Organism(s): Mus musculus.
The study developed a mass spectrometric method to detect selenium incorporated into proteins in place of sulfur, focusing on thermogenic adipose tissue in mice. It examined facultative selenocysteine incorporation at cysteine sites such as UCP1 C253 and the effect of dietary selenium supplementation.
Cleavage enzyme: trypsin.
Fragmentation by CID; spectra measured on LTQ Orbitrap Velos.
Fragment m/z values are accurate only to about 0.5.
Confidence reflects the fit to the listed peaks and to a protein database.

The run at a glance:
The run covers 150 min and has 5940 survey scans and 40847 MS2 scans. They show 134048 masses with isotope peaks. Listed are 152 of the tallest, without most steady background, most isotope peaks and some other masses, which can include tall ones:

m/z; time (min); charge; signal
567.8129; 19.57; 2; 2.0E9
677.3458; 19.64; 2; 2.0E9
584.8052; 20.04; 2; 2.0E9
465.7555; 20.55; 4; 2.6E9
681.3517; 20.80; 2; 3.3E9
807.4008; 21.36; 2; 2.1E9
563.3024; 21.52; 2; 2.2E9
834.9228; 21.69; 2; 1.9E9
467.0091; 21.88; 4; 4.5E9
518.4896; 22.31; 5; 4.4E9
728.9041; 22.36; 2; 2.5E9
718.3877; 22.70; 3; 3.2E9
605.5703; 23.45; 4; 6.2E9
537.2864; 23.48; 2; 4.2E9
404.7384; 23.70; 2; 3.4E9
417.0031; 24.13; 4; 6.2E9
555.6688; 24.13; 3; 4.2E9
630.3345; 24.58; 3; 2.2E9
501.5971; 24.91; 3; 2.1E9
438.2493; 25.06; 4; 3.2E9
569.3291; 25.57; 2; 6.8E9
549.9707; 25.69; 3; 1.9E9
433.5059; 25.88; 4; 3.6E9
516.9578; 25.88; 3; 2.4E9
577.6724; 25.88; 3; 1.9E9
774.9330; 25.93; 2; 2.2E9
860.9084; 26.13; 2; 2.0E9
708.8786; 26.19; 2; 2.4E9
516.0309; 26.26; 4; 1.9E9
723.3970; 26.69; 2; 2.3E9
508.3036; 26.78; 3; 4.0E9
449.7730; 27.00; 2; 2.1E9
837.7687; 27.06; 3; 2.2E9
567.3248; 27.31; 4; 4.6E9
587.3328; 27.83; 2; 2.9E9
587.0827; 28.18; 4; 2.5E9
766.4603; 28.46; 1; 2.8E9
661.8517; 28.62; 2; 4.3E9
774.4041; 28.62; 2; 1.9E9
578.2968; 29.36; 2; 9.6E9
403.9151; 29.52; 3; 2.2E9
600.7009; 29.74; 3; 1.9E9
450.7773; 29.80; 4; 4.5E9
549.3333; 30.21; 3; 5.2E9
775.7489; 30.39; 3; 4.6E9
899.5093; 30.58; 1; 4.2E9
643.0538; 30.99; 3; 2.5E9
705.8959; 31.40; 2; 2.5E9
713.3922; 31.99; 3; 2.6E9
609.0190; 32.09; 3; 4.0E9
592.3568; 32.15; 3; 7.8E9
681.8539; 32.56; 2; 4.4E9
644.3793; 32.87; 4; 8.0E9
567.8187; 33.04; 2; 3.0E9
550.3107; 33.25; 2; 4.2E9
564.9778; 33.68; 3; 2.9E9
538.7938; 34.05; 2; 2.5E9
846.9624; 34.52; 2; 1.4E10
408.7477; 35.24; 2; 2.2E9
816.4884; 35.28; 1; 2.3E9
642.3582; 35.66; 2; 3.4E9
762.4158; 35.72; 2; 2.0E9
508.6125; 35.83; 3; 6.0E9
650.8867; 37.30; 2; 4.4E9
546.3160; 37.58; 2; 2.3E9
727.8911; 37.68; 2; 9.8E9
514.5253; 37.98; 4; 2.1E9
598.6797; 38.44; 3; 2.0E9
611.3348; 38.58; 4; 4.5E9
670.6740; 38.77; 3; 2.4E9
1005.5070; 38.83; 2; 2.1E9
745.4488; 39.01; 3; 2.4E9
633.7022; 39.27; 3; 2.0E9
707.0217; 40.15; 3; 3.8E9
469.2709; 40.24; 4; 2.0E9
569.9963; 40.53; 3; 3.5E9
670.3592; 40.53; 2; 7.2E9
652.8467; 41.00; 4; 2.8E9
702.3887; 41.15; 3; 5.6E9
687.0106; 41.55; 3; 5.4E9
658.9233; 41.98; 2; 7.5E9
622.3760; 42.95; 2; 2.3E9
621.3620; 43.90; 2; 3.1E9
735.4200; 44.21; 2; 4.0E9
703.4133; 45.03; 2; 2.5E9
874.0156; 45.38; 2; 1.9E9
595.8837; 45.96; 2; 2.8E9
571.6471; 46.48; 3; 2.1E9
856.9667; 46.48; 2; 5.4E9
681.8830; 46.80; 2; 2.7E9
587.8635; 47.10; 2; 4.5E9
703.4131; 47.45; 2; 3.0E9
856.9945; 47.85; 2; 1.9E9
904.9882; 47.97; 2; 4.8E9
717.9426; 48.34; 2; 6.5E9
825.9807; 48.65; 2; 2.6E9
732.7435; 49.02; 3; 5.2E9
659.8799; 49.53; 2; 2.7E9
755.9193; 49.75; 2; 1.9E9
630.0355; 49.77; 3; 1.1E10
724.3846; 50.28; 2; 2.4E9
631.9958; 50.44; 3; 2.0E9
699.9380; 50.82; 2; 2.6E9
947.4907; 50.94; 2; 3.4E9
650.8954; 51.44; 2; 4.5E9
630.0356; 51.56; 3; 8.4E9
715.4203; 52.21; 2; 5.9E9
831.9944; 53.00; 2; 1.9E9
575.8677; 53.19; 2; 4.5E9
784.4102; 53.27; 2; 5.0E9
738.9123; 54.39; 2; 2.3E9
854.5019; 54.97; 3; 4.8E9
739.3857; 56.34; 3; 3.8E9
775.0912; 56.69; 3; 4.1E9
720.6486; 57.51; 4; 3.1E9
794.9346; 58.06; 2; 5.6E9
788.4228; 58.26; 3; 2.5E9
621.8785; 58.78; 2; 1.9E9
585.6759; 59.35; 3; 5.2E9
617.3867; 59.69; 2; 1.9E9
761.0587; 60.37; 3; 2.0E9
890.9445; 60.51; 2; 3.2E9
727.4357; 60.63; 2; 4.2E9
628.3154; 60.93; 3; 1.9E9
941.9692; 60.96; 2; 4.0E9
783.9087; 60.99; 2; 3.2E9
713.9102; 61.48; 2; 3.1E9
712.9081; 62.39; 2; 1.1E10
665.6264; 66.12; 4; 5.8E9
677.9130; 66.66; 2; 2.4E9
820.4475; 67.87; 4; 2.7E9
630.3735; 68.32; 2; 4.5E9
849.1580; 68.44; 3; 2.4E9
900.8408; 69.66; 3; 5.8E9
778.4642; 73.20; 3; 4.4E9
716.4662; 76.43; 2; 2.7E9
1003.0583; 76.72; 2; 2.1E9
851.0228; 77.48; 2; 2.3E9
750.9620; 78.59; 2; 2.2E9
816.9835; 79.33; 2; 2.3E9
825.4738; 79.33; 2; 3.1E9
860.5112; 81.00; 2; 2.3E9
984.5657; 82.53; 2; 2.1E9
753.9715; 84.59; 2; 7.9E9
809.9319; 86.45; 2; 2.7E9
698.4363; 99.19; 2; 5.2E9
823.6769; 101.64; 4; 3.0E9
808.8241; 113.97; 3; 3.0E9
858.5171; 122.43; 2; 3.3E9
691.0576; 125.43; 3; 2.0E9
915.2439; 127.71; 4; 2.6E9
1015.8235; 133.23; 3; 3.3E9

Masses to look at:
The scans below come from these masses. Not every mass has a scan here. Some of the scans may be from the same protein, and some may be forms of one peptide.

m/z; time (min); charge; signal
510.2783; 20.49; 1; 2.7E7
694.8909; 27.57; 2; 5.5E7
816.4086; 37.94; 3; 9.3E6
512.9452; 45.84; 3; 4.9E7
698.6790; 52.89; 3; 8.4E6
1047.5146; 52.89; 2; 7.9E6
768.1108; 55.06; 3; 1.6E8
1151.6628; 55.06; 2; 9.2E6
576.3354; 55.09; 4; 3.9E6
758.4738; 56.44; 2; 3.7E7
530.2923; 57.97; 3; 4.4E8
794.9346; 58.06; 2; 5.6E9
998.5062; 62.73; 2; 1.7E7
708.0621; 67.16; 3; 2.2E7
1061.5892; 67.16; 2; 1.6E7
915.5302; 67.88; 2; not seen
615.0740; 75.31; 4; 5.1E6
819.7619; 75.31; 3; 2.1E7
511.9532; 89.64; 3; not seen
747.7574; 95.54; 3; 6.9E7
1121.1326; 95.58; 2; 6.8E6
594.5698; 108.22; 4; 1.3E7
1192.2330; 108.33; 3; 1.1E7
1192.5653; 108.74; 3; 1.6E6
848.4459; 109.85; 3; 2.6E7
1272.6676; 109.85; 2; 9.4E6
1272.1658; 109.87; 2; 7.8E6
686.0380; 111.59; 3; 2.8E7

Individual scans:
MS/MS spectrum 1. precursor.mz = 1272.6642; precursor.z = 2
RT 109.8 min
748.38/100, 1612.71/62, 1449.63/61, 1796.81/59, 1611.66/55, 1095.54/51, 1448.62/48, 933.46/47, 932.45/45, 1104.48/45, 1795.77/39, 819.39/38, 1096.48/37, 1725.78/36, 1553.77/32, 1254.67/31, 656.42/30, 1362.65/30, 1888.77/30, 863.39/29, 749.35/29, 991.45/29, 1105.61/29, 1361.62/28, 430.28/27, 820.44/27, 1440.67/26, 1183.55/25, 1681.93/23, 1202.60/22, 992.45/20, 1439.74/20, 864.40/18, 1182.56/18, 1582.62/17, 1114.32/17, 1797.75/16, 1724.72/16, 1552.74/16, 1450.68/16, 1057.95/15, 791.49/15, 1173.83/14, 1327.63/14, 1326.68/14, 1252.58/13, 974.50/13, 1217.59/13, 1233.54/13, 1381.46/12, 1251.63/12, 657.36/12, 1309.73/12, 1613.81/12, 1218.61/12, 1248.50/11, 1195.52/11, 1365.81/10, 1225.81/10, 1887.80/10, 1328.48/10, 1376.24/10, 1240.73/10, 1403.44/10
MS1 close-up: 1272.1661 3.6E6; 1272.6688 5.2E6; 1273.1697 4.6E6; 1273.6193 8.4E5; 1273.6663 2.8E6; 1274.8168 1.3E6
Leading candidate: [+229.1629]-SLPEYLYSSGLLQDC[+125.0477]GSK[+229.1629] picked at isotope +1, 85%; [+229.1629]-SLPEYLYSSGLLQ[+0.9840]DC[+125.0477]GSK[+229.1629], 10%
Either deamidation, or the instrument picked a heavier isotope.
Fragment annotation, assuming the first: 430.28 b2 | 656.42 b4 | 657.36 b4 13C | 748.38 y4 | 749.35 y4 13C | 791.49 a5 | 819.39 b5 | 863.39 y5 | 864.40 y5 13C | 932.45 b6 | 991.45 y6 | 992.45 y6 13C | 1057.95 y16²⁺ | 1095.54 b7 | 1096.48 b7 13C | 1104.48 y7 | 1105.61 y7 13C | 1182.56 b8 | 1217.59 y8 | 1218.61 y8 13C | 1251.63 b9-H2O | 1326.68 b10 | 1327.63 b10 13C | 1361.62 y10 | 1362.65 y10 13C | 1439.74 b11 | 1448.62 y11 | 1552.74 b12 | 1611.66 y12 | 1612.71 y12 13C | 1724.72 y13 | 1795.77 b14 | 1887.80 y14

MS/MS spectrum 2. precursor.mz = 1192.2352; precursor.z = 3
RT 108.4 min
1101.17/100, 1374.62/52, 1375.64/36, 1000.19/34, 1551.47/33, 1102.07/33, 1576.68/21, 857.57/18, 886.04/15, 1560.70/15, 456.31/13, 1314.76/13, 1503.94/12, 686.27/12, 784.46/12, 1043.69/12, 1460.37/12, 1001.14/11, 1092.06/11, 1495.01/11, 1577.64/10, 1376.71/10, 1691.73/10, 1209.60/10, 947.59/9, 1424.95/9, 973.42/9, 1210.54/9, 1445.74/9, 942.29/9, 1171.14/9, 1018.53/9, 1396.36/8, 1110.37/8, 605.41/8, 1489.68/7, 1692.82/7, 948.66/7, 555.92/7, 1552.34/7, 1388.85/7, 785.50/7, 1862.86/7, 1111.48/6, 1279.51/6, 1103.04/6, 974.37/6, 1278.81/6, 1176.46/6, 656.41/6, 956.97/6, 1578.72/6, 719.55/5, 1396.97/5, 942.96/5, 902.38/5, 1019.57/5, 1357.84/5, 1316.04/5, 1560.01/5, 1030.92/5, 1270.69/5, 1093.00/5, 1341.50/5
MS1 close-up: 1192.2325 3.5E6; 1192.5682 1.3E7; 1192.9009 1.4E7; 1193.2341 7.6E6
Leading candidate: [+229.1629]-LC[+125.0477]DSEAHVC[+125.0477]FEGLDSDPTGTAYGASIPLAR, 99%
Fragment annotation: 456.31 y4 | 555.92 b7²⁺ | 605.41 b8²⁺ | 656.41 y6 | 686.27 b3 | 719.55 b9²⁺ | 784.46 y8 | 785.50 y8 13C | 857.57 b11²⁺ | 886.04 b12²⁺ or y25-H2O³⁺ | 902.38 b5 | 942.29 b13²⁺ | 947.59 y9 | 948.66 y9 13C | 973.42 b6 | 974.37 b6 13C | 1000.19 b14²⁺ | 1018.53 y10 | 1019.57 y10 13C | 1043.69 b15²⁺ | 1092.06 b16-H2O²⁺ | 1101.17 b16²⁺ | 1110.37 b7 | 1111.48 b7 13C | 1176.46 y12 | 1209.60 b8 | 1210.54 b8 13C | 1314.76 b21²⁺ | 1374.62 y14 | 1375.64 y14 13C | 1396.36 b22²⁺ | 1424.95 b23²⁺ | 1460.37 b24²⁺ | 1489.68 y15 | 1495.01 b25-H2O²⁺ or b25-NH3²⁺ | 1503.94 b25²⁺ | 1551.47 b26-H2O²⁺ | 1560.01 b26²⁺ | 1576.68 y16 | 1577.64 y16 13C | 1691.73 y17 | 1692.82 y17 13C

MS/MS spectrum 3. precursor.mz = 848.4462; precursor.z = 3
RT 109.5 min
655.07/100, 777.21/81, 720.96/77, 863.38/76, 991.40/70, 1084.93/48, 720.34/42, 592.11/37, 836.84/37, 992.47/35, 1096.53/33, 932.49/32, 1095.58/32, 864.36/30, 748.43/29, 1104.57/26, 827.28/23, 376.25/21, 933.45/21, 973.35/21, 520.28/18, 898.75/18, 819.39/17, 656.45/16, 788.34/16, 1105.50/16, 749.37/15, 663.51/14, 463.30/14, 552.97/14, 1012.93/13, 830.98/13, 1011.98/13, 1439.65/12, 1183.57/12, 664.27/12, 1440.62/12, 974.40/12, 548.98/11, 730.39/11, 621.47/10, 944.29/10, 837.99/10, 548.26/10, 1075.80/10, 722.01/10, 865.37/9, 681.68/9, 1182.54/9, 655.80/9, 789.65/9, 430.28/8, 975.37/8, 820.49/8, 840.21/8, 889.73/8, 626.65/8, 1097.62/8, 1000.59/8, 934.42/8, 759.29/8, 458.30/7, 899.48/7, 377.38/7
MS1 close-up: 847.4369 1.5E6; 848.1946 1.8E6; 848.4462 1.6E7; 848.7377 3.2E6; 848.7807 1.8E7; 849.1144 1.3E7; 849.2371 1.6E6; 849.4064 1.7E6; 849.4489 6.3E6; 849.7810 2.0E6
Leading candidate: [+229.1629]-SLPEYLYSSGLLQDC[+125.0477]GSK[+229.1629], 99%
Fragment annotation: 376.25 y1 | 377.38 y1 13C | 430.28 b2 | 463.30 y2 | 520.28 y3 | 552.97 y7²⁺ | 655.07 b10-H2O²⁺ | 656.45 b4 | 681.68 y10²⁺ | 720.34 b11²⁺ | 730.39 y4-H2O | 748.43 y4 | 749.37 y4 13C | 777.21 b12²⁺ | 819.39 b5 | 820.49 b5 13C | 863.38 y5 | 864.36 y5 13C | 898.75 b14²⁺ | 932.49 b6 | 933.45 b6 13C | 991.40 y6 | 992.47 y6 13C | 1012.93 b15²⁺ | 1084.93 b17²⁺ | 1095.58 b7 | 1104.57 y7 | 1105.50 y7 13C | 1182.54 b8 | 1439.65 b11 | 1440.62 b11 13C

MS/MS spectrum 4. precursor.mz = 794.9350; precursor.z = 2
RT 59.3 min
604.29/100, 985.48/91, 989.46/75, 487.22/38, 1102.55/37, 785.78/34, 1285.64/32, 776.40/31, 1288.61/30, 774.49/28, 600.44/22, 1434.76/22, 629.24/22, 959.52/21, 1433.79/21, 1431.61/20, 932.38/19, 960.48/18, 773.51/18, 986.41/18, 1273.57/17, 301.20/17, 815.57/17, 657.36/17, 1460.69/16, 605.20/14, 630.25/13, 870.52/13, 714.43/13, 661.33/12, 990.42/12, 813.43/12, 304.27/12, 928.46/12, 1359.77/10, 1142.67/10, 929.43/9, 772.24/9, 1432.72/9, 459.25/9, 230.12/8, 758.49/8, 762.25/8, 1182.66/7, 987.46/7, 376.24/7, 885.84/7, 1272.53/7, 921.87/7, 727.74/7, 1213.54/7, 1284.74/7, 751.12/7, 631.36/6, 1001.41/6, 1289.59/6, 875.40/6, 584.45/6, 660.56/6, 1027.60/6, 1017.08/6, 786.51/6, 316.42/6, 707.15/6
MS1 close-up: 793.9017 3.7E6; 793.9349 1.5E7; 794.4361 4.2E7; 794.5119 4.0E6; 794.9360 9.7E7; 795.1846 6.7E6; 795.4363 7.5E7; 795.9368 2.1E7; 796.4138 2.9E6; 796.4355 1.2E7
Leading candidate: [+229.1629]-AWIGGVGDC[+125.0477]K[+229.1629], 99%
Fragment annotation: 301.20 b1 | 376.24 y1 | 459.25 a2 | 487.22 b2 | 600.44 b3 | 604.29 y2 | 605.20 y2 13C | 657.36 b4 | 714.43 b5 | 758.49 y4-H2O | 776.40 y4 | 785.78 precursor-H2O²⁺ | 813.43 b6 | 870.52 b7 | 875.40 y5 | 932.38 y6 | 985.48 b8 | 986.41 b8 13C | 989.46 y7 | 990.42 y7 13C | 1102.55 y8 | 1213.54 b9 | 1288.61 y9 | 1289.59 y9 13C

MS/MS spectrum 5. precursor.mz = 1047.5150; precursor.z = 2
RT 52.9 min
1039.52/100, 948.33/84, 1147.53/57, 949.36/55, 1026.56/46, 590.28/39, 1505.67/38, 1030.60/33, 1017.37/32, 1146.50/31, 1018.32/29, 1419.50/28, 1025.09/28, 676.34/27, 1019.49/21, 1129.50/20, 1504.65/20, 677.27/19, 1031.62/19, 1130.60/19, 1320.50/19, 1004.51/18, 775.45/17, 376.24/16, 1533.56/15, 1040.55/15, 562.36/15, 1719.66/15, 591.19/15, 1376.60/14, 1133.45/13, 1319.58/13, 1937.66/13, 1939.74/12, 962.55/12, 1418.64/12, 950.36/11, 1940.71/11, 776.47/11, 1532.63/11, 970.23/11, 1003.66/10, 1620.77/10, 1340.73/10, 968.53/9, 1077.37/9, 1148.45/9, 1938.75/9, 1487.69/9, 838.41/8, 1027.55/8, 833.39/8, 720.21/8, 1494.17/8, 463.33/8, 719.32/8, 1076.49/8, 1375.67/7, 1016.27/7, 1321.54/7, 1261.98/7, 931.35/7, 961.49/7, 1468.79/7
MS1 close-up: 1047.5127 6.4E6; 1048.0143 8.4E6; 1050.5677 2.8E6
Leading candidate: [+229.1629]-NMDENDQGWVNWK[+229.1629], 99%
Fragment annotation: 376.24 y1 | 562.36 y2 | 590.28 b3 | 591.19 b3 13C | 676.34 y3 | 719.32 b4 | 775.45 y4 | 776.47 y4 13C | 833.39 b5 | 931.35 b6-NH3 | 948.33 b6 | 949.36 b6 13C | 961.49 y5 | 1076.49 b7 | 1129.50 y7-NH3 | 1133.45 b8 | 1146.50 y7 | 1319.58 b9 | 1375.67 y9 | 1418.64 b10 | 1487.69 y10-NH3 | 1504.65 y10 | 1532.63 b11

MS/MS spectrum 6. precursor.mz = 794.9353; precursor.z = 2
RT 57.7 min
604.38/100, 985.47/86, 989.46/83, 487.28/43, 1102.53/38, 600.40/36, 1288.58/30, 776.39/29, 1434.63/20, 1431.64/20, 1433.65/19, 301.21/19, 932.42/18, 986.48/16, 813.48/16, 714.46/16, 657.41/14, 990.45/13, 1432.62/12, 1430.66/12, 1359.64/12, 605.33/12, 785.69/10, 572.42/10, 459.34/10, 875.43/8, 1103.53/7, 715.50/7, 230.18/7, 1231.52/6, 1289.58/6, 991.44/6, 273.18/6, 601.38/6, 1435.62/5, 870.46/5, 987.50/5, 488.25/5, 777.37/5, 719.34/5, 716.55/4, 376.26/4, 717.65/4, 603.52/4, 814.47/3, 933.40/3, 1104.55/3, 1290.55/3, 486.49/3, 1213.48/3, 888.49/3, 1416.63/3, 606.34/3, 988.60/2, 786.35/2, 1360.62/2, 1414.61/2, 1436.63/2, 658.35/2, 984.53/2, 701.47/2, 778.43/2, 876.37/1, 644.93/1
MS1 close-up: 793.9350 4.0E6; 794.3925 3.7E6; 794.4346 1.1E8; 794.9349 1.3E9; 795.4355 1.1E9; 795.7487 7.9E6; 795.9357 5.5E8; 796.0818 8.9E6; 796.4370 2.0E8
Same precursor as scan 4, but 2 min earlier. The peaks in common include that scan's y1, y2, y4, y5, y6, y7, y8 and y9.
Leading candidate: [+229.1629]-AWIGGVGDC[+125.0477]K[+229.1629], 99%
Fragment annotation: 273.18 a1 | 301.21 b1 | 376.26 y1 | 459.34 a2 | 487.28 b2 | 488.25 b2 13C | 572.42 a3 | 600.40 b3 | 601.38 b3 13C | 604.38 y2 | 605.33 y2 13C | 657.41 b4 | 658.35 b4 13C | 714.46 b5 | 715.50 b5 13C | 719.34 y3 | 776.39 y4 | 777.37 y4 13C | 785.69 precursor-H2O²⁺ | 813.48 b6 | 814.47 b6 13C | 870.46 b7 | 875.43 y5 | 876.37 y5 13C | 932.42 y6 | 933.40 y6 13C | 985.47 b8 | 986.48 b8 13C | 989.46 y7 | 990.45 y7 13C | 1102.53 y8 | 1103.53 y8 13C | 1213.48 b9 | 1288.58 y9 | 1289.58 y9 13C

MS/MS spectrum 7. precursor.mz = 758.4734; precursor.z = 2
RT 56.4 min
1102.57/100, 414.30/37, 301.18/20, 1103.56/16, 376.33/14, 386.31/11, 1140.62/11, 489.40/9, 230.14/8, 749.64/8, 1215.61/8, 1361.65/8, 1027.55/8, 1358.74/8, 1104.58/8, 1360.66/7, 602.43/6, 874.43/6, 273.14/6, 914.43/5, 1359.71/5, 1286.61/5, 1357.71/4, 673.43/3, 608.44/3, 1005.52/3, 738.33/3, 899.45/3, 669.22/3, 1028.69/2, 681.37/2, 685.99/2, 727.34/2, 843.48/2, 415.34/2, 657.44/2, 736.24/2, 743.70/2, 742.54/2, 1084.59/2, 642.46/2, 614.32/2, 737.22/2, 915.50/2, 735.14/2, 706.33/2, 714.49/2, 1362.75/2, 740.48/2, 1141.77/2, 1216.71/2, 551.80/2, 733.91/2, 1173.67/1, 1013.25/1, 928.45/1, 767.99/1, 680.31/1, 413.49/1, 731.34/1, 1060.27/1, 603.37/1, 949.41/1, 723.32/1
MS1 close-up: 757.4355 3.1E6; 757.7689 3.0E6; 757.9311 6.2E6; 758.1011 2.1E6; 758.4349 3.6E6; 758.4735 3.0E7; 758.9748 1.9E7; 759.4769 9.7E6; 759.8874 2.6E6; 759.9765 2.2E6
Leading candidate: [+229.1629]-AIPMNSALIK[+229.1629], 99%
Fragment annotation: 273.14 a1 | 301.18 b1 | 376.33 y1 | 386.31 a2 | 414.30 b2 | 415.34 b2 13C | 489.40 y2 | 602.43 y3 | 603.37 y3 13C | 608.44 y9²⁺ | 614.32 a4 | 642.46 b4 | 673.43 y4 | 738.33 b5-H2O | 742.54 y5-H2O | 749.64 precursor-H2O²⁺ | 843.48 b6 | 874.43 y6 | 914.43 b7 | 915.50 b7 13C | 1005.52 y7 | 1027.55 b8 | 1028.69 b8 13C | 1084.59 y8-H2O | 1102.57 y8 | 1103.56 y8 13C | 1140.62 b9 | 1141.77 b9 13C | 1215.61 y9 | 1216.71 y9 13C

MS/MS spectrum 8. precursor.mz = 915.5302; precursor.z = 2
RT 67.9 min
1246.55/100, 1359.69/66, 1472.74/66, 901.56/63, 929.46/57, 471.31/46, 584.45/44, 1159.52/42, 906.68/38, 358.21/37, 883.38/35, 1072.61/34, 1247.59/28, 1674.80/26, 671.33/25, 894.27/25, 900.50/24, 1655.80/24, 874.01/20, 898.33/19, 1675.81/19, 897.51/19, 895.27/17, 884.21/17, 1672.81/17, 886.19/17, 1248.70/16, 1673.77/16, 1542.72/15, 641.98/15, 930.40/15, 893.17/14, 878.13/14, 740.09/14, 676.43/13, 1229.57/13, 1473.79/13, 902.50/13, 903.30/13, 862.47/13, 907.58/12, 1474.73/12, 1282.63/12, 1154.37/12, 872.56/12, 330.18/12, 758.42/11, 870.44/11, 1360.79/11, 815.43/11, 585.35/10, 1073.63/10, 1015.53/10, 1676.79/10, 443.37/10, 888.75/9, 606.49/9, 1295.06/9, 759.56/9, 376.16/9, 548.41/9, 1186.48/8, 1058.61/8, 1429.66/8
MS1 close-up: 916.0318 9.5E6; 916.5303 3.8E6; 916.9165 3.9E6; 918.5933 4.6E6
Leading candidate: [+229.1629]-QLLSSGNPQGAFLIR, 99%
Fragment annotation: 330.18 a1 | 358.21 b1 | 443.37 a2 | 471.31 b2 | 548.41 y4 | 584.45 b3 | 585.35 b3 13C | 671.33 b4 | 676.43 y6 | 758.42 b5 | 815.43 b6 | 901.56 y8 | 902.50 y8 13C | 906.68 precursor-H2O²⁺ | 929.46 b7 | 930.40 b7 13C | 1015.53 y9 | 1072.61 y10 | 1073.63 y10 13C | 1159.52 y11 | 1229.57 y12-NH3 | 1246.55 y12 | 1247.59 y12 13C | 1282.63 b11 | 1359.69 y13 | 1360.79 y13 13C | 1429.66 b12 | 1472.74 y14 | 1473.79 y14 13C | 1542.72 b13 | 1655.80 b14

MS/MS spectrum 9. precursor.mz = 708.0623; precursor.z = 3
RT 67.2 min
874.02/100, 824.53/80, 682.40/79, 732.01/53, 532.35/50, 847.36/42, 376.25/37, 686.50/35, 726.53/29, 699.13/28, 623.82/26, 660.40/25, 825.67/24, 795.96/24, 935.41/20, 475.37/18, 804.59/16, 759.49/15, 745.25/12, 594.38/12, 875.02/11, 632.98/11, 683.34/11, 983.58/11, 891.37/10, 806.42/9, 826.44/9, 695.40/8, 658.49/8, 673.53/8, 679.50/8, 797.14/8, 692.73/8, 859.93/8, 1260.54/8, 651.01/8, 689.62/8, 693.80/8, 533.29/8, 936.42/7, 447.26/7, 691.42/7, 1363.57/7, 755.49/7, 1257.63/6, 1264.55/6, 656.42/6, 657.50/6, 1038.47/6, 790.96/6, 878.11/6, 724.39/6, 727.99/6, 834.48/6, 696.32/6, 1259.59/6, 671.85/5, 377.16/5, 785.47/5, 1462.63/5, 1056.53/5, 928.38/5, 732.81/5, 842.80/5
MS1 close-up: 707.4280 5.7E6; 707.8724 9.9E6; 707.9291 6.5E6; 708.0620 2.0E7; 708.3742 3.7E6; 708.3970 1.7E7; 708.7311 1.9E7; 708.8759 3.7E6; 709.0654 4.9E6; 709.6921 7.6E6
Leading candidate: [+229.1629]-ENYGIEPTMVVQGVK[+229.1629], 99%
Fragment annotation: 376.25 y1 | 377.16 y1 13C | 475.37 y2 | 532.35 y3 | 533.29 y3 13C | 594.38 y9²⁺ | 623.82 b9-H2O²⁺ | 632.98 b9²⁺ | 660.40 y4 | 673.53 b10-H2O²⁺ | 682.40 b10²⁺ | 732.01 b11²⁺ | 759.49 y5 | 795.96 b12²⁺ | 806.42 b5 | 824.53 b13²⁺ | 874.02 b14²⁺ | 935.41 b6 | 936.42 b6 13C | 1264.55 b9 | 1363.57 b10 | 1462.63 b11

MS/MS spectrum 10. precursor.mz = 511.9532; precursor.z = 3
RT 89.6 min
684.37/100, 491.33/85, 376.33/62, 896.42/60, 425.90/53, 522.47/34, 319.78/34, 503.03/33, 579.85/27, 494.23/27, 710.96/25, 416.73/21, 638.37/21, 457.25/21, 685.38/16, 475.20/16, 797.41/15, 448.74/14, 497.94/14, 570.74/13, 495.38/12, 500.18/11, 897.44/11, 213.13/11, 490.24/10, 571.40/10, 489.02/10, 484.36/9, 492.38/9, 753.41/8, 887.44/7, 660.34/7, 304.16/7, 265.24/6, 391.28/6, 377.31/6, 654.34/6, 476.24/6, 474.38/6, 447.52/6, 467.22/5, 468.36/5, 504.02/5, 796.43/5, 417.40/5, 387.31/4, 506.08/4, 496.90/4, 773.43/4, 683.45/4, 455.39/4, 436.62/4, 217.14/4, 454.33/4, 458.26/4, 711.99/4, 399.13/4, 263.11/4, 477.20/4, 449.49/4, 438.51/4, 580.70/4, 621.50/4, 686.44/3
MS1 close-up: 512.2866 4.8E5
Leading candidate: [+229.1629]-LC[+125.0477]LPDFDK[+229.1629], 99%
Fragment annotation: 319.78 y3²⁺ | 376.33 y1 | 391.28 b4²⁺ | 416.73 y5-H2O²⁺ | 425.90 y5²⁺ | 448.74 b5²⁺ | 491.33 y2 | 492.38 y2 13C | 522.47 b6²⁺ | 570.74 b7-H2O²⁺ | 571.40 b2 | 579.85 b7²⁺ | 638.37 y3 | 684.37 b3 | 685.38 b3 13C | 753.41 y4 | 896.42 b5 | 897.44 b5 13C

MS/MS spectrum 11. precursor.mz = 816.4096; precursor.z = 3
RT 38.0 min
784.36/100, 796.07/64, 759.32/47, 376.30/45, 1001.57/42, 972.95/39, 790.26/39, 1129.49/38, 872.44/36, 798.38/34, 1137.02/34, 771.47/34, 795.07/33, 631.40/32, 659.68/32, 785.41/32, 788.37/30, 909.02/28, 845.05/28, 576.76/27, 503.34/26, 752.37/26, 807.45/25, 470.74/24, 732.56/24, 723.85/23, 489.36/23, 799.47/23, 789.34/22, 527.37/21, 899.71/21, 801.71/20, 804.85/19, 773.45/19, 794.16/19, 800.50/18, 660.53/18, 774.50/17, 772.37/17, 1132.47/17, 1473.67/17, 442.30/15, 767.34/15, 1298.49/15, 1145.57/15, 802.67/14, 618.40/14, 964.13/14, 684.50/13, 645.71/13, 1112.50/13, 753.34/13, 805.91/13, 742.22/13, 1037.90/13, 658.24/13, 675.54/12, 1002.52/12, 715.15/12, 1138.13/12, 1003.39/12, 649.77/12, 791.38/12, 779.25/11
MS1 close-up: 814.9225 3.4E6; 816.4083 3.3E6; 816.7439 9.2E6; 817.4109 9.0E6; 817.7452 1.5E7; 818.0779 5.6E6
Leading candidate: QSK[+229.1629]DDEAEWQELQQSIQR, 99%
Fragment annotation: 503.34 y4 | 631.40 y5 | 658.24 y10²⁺ | 659.68 b9²⁺ | 723.85 b10²⁺ | 759.32 y6 | 788.37 b11²⁺ | 845.05 b12²⁺ | 872.44 y7 | 909.02 b13²⁺ | 964.13 b14-H2O²⁺ | 972.95 b14²⁺ | 1001.57 y8 | 1002.52 y8 13C | 1129.49 y9 | 1132.47 b8 | 1137.02 b17²⁺

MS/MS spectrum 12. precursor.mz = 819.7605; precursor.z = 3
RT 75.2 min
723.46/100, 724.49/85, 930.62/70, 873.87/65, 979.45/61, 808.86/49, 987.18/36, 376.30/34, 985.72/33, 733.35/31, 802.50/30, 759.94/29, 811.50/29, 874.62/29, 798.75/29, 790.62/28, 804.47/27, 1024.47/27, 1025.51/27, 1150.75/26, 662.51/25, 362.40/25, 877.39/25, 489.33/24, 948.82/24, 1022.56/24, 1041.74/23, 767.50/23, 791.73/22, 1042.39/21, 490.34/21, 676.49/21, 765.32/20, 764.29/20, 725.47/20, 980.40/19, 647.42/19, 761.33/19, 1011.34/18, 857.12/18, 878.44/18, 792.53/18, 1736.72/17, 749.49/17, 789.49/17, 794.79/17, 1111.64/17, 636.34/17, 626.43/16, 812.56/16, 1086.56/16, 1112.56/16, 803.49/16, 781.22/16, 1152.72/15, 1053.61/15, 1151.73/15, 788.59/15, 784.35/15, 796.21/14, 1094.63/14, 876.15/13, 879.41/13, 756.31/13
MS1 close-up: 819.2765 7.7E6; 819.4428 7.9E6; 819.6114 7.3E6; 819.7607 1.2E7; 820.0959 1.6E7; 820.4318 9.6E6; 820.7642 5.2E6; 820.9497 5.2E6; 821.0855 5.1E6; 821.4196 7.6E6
Leading candidate: [+229.1629]-NYEQLFSYMNSQPHLK[+229.1629], 99%
Fragment annotation: 362.40 y4²⁺ | 376.30 y1 | 489.33 y2 | 626.43 y3 | 636.34 b3 | 723.46 y4 | 764.29 b4 | 877.39 b5 | 1024.47 b6 | 1041.74 b15²⁺ | 1111.64 b7

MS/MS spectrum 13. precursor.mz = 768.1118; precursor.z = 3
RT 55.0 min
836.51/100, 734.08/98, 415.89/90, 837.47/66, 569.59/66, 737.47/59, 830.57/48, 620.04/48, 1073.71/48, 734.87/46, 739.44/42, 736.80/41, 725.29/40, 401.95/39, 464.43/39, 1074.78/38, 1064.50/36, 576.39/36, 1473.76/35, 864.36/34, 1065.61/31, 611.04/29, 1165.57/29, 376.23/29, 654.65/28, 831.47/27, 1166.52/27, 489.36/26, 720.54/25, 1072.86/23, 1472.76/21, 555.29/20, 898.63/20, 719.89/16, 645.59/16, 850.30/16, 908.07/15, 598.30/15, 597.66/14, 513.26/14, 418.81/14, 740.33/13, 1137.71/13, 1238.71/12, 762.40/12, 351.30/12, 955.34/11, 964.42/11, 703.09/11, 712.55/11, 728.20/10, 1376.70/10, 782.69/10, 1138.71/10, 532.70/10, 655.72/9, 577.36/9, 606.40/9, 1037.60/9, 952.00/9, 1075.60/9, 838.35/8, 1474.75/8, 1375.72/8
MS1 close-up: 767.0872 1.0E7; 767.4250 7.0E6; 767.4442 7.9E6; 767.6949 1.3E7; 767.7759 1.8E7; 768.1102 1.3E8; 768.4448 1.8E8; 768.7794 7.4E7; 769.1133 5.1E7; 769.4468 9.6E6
Leading candidate: [+229.1629]-K[+229.1629]NEPPLTC[+125.0477]PYSLK[+229.1629], 99%
Fragment annotation: 351.30 b2²⁺ | 376.23 y1 | 415.89 b3²⁺ | 418.81 y5²⁺ | 464.43 b4²⁺ | 489.36 y2 | 513.26 b5²⁺ | 532.70 y6²⁺ | 569.59 b6²⁺ | 576.39 y3 | 577.36 y3 13C | 611.04 b7-H2O²⁺ | 620.04 b7²⁺ | 734.08 b8²⁺ | 736.80 y10²⁺ | 739.44 y4 | 740.33 y4 13C | 762.40 precursor-H2O³⁺ | 782.69 b9²⁺ | 830.57 b3 | 831.47 b3 13C | 836.51 y5 | 837.47 y5 13C | 864.36 b10²⁺ | 898.63 b11-H2O²⁺ | 964.42 b12²⁺ | 1064.50 y6 | 1065.61 y6 13C | 1137.71 b6 | 1138.71 b6 13C | 1165.57 y7 | 1166.52 y7 13C | 1238.71 b7 | 1375.72 y9 | 1472.76 y10

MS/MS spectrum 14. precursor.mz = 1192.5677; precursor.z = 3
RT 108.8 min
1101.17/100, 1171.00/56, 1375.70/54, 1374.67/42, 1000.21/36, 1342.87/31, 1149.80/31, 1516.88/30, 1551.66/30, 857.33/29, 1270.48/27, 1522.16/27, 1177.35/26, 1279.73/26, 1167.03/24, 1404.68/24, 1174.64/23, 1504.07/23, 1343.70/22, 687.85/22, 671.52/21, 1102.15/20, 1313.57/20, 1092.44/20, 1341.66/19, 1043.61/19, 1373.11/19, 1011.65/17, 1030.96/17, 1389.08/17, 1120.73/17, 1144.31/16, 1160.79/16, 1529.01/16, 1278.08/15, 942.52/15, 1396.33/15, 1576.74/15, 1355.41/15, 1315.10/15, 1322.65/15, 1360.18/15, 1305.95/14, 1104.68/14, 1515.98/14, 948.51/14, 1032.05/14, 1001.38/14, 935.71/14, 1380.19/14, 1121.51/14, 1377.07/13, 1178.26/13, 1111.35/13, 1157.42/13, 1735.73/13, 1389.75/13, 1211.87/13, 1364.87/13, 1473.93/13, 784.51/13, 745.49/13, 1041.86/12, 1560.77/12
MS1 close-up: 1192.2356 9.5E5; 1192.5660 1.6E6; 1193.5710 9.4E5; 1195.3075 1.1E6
Leading candidate: [+229.1629]-LC[+125.0477]DSEAHVC[+125.0477]FEGLDSDPTGTAYGASIPLAR picked at isotope +1, 85%; other, 15%
Fragment annotation: 687.85 y14²⁺ | 745.49 y15²⁺ | 784.51 y8 | 857.33 b11²⁺ | 942.52 b13²⁺ | 1000.21 b14²⁺ | 1043.61 b15²⁺ | 1101.17 b16²⁺ | 1149.80 b17²⁺ | 1374.67 y14 | 1396.33 b22²⁺ | 1504.07 b25²⁺ | 1576.74 y16

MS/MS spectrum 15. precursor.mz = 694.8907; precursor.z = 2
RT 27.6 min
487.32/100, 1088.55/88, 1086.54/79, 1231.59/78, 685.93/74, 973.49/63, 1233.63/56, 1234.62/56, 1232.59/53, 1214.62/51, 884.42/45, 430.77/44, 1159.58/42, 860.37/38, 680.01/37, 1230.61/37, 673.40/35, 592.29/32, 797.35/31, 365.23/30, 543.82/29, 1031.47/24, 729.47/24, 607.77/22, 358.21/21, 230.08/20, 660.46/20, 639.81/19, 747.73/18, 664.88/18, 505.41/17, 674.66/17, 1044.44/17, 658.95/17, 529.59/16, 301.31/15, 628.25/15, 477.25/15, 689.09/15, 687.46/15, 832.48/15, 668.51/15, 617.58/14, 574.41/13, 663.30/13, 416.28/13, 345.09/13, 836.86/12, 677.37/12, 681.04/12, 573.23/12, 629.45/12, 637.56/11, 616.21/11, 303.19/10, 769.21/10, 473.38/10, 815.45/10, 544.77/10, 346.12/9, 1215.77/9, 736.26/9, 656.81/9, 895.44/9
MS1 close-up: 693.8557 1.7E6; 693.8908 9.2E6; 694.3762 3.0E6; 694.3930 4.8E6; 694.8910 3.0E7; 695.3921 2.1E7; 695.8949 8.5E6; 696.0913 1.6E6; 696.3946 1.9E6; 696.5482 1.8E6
Leading candidate: [+229.1629]-AGFSHMLIQR, 99%
Fragment annotation: 301.31 b1 | 303.19 y2 | 358.21 b2 | 365.23 b5²⁺ | 416.28 y3 | 430.77 b6²⁺ | 477.25 a3 | 487.32 b3-H2O or b7²⁺ | 505.41 b3 | 592.29 b4 | 607.77 b9²⁺ | 660.46 y5 | 685.93 precursor-H2O²⁺ | 729.47 b5 | 797.35 y6 | 860.37 b6 | 884.42 y7 | 973.49 b7 | 1031.47 y8 | 1086.54 b8 | 1088.55 y9 | 1214.62 b9 | 1215.77 b9 13C

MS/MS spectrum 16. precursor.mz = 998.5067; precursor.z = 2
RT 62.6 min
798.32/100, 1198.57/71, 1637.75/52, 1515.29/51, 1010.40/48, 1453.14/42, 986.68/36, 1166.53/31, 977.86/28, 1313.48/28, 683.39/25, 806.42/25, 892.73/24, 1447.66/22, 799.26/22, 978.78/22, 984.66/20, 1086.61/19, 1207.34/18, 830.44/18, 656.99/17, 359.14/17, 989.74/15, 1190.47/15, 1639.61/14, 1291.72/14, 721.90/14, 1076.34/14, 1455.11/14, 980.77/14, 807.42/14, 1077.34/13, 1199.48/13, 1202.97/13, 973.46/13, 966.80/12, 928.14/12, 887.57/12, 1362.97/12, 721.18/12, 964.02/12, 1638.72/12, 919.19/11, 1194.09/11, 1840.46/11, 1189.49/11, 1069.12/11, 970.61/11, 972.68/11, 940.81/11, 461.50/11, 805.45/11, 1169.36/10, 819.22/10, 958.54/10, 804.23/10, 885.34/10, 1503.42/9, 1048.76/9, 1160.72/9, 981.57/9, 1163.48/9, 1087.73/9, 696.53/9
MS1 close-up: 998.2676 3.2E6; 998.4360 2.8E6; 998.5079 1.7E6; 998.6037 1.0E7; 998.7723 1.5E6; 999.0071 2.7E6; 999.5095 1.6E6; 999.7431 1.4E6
Leading candidate: [+229.1629]-EPLNFGVPDGSTGFSSR, 90%
Fragment annotation: 359.14 b1 | 683.39 b4 | 798.32 y8 | 799.26 y8 13C | 830.44 b5 | 887.57 b6 | 958.54 a7 | 986.68 b7 | 989.74 precursor-H2O²⁺ | 1010.40 y10 | 1166.53 y12 | 1198.57 b9 | 1199.48 b9 13C | 1313.48 y13 | 1637.75 y16 | 1638.72 y16 13C

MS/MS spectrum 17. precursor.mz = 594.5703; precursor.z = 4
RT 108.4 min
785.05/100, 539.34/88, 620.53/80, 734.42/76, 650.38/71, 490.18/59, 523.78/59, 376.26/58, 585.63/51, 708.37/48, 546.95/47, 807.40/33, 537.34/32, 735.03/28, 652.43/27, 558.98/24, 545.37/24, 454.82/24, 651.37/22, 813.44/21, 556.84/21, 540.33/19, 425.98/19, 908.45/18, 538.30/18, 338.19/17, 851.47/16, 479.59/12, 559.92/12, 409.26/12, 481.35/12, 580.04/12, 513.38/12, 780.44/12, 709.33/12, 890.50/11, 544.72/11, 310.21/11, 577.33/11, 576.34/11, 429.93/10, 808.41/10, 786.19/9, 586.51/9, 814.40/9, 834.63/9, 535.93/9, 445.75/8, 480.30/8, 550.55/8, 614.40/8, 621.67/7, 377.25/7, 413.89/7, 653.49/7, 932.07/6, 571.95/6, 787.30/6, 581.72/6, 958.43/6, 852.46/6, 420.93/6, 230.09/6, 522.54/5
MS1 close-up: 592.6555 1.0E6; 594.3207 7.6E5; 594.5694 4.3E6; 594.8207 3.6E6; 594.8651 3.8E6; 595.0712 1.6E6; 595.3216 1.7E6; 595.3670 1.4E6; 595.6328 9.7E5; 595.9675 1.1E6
Leading candidate: [+229.1629]-IYSDVTC[+125.0477]FLEHVTHK[+229.1629], 99%
Fragment annotation: 376.26 y1 | 377.25 y1 13C | 413.89 y8³⁺ | 425.98 y5²⁺ | 490.18 y9³⁺ or y6²⁺ | 513.38 y2 | 523.78 y10³⁺ | 546.95 y7²⁺ | 556.84 y11³⁺ | 614.40 y3 | 620.53 y8²⁺ | 708.37 b4 | 709.33 b4 13C | 734.42 y9²⁺ | 785.05 y10²⁺ | 807.40 b5 | 808.41 b5 13C | 834.63 y11²⁺ | 890.50 b6-H2O | 908.45 b6 | 932.07 b13²⁺

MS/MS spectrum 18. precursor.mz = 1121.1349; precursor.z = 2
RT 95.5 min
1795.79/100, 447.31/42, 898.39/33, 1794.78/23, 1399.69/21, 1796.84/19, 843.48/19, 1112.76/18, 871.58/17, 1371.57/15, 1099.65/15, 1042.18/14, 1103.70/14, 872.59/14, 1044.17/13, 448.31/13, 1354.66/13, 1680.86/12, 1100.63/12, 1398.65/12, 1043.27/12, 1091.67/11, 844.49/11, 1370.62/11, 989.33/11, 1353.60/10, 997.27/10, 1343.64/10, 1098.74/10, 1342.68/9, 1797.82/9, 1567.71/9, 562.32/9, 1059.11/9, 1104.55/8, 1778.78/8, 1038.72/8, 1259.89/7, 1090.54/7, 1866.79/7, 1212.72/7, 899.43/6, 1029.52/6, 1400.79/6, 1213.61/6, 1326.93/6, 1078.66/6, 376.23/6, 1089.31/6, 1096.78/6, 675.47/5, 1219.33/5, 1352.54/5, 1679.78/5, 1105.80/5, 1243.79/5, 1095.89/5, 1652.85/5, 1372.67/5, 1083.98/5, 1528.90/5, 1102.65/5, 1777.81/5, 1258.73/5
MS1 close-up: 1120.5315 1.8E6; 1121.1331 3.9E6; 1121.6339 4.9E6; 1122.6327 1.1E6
Leading candidate: [+229.1629]-RNTLEWC[+125.0477]LPVIDAK[+229.1629], 99%
Fragment annotation: 376.23 y1 | 447.31 y2 | 448.31 y2 13C | 562.32 y3 | 675.47 y4 | 843.48 b5 | 844.49 b5 13C | 871.58 y6 | 898.39 b12²⁺ | 1029.52 b6 | 1212.72 y8 | 1213.61 y8 13C | 1342.68 a8 | 1352.54 b8-H2O | 1353.60 b8-NH3 | 1370.62 b8 | 1398.65 y9 | 1679.78 b11 | 1777.81 b12-NH3 | 1794.78 b12

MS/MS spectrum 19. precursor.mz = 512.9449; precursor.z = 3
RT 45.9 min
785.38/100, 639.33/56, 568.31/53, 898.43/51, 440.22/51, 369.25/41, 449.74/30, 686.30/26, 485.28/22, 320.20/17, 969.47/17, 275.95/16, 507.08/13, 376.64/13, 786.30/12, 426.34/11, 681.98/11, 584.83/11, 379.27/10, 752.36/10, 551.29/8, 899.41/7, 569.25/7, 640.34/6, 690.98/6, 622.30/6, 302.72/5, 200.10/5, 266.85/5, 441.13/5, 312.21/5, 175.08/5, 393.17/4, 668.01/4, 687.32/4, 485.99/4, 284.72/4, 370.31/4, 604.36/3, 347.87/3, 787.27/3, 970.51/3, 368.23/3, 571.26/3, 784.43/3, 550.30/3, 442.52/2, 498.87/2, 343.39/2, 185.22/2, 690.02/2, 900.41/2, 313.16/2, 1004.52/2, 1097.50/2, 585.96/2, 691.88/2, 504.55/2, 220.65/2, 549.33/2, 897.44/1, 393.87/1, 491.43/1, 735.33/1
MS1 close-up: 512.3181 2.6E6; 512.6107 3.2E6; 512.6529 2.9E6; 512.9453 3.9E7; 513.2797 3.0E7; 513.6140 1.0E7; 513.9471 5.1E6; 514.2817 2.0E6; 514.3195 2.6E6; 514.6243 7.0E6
Leading candidate: [+229.1629]-LC[+125.0477]DVLAQAGHR, 99%
Fragment annotation: 175.08 y1 | 185.22 y3²⁺ | 312.21 y2 | 320.20 y6²⁺ | 369.25 y3 | 370.31 y3 13C | 376.64 y7²⁺ | 426.34 y8²⁺ | 440.22 y4 | 441.13 y4 13C | 449.74 b5²⁺ | 485.28 b6²⁺ | 507.08 precursor-H2O³⁺ | 551.29 y5-NH3 | 568.31 y5 | 569.25 y5 13C | 571.26 b2 | 584.83 b8²⁺ | 604.36 b9-H2O²⁺ | 622.30 y6-NH3 | 639.33 y6 | 640.34 y6 13C | 681.98 b10²⁺ | 686.30 b3 | 687.32 b3 13C | 752.36 y7 | 785.38 b4 | 786.30 b4 13C | 898.43 b5 | 899.41 b5 13C | 969.47 b6 | 970.51 b6 13C | 1097.50 b7

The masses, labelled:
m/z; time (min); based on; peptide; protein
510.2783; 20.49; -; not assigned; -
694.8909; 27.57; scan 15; [+229.1629]-AGFSHMLIQR; Man2a1
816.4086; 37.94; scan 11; QSK[+229.1629]DDEAEWQELQQSIQR; Sec63
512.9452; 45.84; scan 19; [+229.1629]-LC[+125.0477]DVLAQAGHR; Suox
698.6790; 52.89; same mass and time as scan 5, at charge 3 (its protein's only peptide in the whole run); [+229.1629]-NMDENDQGWVNWK[+229.1629]; Trmt10a (rests on one peptide)
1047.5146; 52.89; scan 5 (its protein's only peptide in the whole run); [+229.1629]-NMDENDQGWVNWK[+229.1629]; Trmt10a (rests on one peptide)
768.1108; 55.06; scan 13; [+229.1629]-K[+229.1629]NEPPLTC[+125.0477]PYSLK[+229.1629]; Sec63
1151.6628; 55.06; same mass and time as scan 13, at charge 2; [+229.1629]-K[+229.1629]NEPPLTC[+125.0477]PYSLK[+229.1629]; Sec63
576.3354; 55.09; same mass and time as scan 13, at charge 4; [+229.1629]-K[+229.1629]NEPPLTC[+125.0477]PYSLK[+229.1629]; Sec63
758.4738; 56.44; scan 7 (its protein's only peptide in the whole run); [+229.1629]-AIPMNSALIK[+229.1629]; Piezo1 (rests on one peptide)
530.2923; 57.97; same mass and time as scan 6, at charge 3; [+229.1629]-AWIGGVGDC[+125.0477]K[+229.1629]; Bcat2
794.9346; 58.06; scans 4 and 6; [+229.1629]-AWIGGVGDC[+125.0477]K[+229.1629]; Bcat2
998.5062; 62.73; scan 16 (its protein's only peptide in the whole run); [+229.1629]-EPLNFGVPDGSTGFSSR; Ebag9 (rests on one peptide)
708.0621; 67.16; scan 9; [+229.1629]-ENYGIEPTMVVQGVK[+229.1629]; Uba6
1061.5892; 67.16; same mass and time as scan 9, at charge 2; [+229.1629]-ENYGIEPTMVVQGVK[+229.1629]; Uba6
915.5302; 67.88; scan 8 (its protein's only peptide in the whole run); [+229.1629]-QLLSSGNPQGAFLIR; Fgr (rests on one peptide)
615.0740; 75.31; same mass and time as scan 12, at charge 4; [+229.1629]-NYEQLFSYMNSQPHLK[+229.1629]; Man2a1
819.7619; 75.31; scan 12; [+229.1629]-NYEQLFSYMNSQPHLK[+229.1629]; Man2a1
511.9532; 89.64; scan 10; [+229.1629]-LC[+125.0477]LPDFDK[+229.1629]; Bcat2
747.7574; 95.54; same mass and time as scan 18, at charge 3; [+229.1629]-RNTLEWC[+125.0477]LPVIDAK[+229.1629]; Arcn1
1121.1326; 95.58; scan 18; [+229.1629]-RNTLEWC[+125.0477]LPVIDAK[+229.1629]; Arcn1
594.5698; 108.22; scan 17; [+229.1629]-IYSDVTC[+125.0477]FLEHVTHK[+229.1629]; Man2a1
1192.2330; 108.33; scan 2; [+229.1629]-LC[+125.0477]DSEAHVC[+125.0477]FEGLDSDPTGTAYGASIPLAR; Suox
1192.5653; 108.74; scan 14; [+229.1629]-LC[+125.0477]DSEAHVC[+125.0477]FEGLDSDPTGTAYGASIPLAR picked at isotope +1; Suox
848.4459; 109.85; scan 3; [+229.1629]-SLPEYLYSSGLLQDC[+125.0477]GSK[+229.1629]; Mblac2
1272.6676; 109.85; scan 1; [+229.1629]-SLPEYLYSSGLLQDC[+125.0477]GSK[+229.1629] picked at isotope +1; Mblac2
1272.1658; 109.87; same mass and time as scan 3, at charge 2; [+229.1629]-SLPEYLYSSGLLQDC[+125.0477]GSK[+229.1629]; Mblac2
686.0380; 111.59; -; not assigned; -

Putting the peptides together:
- Scans 2, 14 and 19: 2 peptides of Sulfite oxidase, mitochondrial (Suox, Q8R086). These scans cover residues 299-339 of its 546 residues.
- Scans 4, 6 and 10: 2 peptides of Branched-chain-amino-acid aminotransferase, mitochondrial (Bcat2, O35855). These scans cover residues 135-142 and 221-230 of its 393 residues.
- Scans 11 and 13: 2 peptides of Translocation protein SEC63 homolog (Sec63, Q8VHE0). These scans cover residues 288-300 and 605-622 of its 760 residues.
- Scans 12, 15 and 17: 3 peptides of Alpha-mannosidase 2 (Man2a1, P27046). These scans cover residues 303-312, 440-455 and 835-849 of its 1150 residues.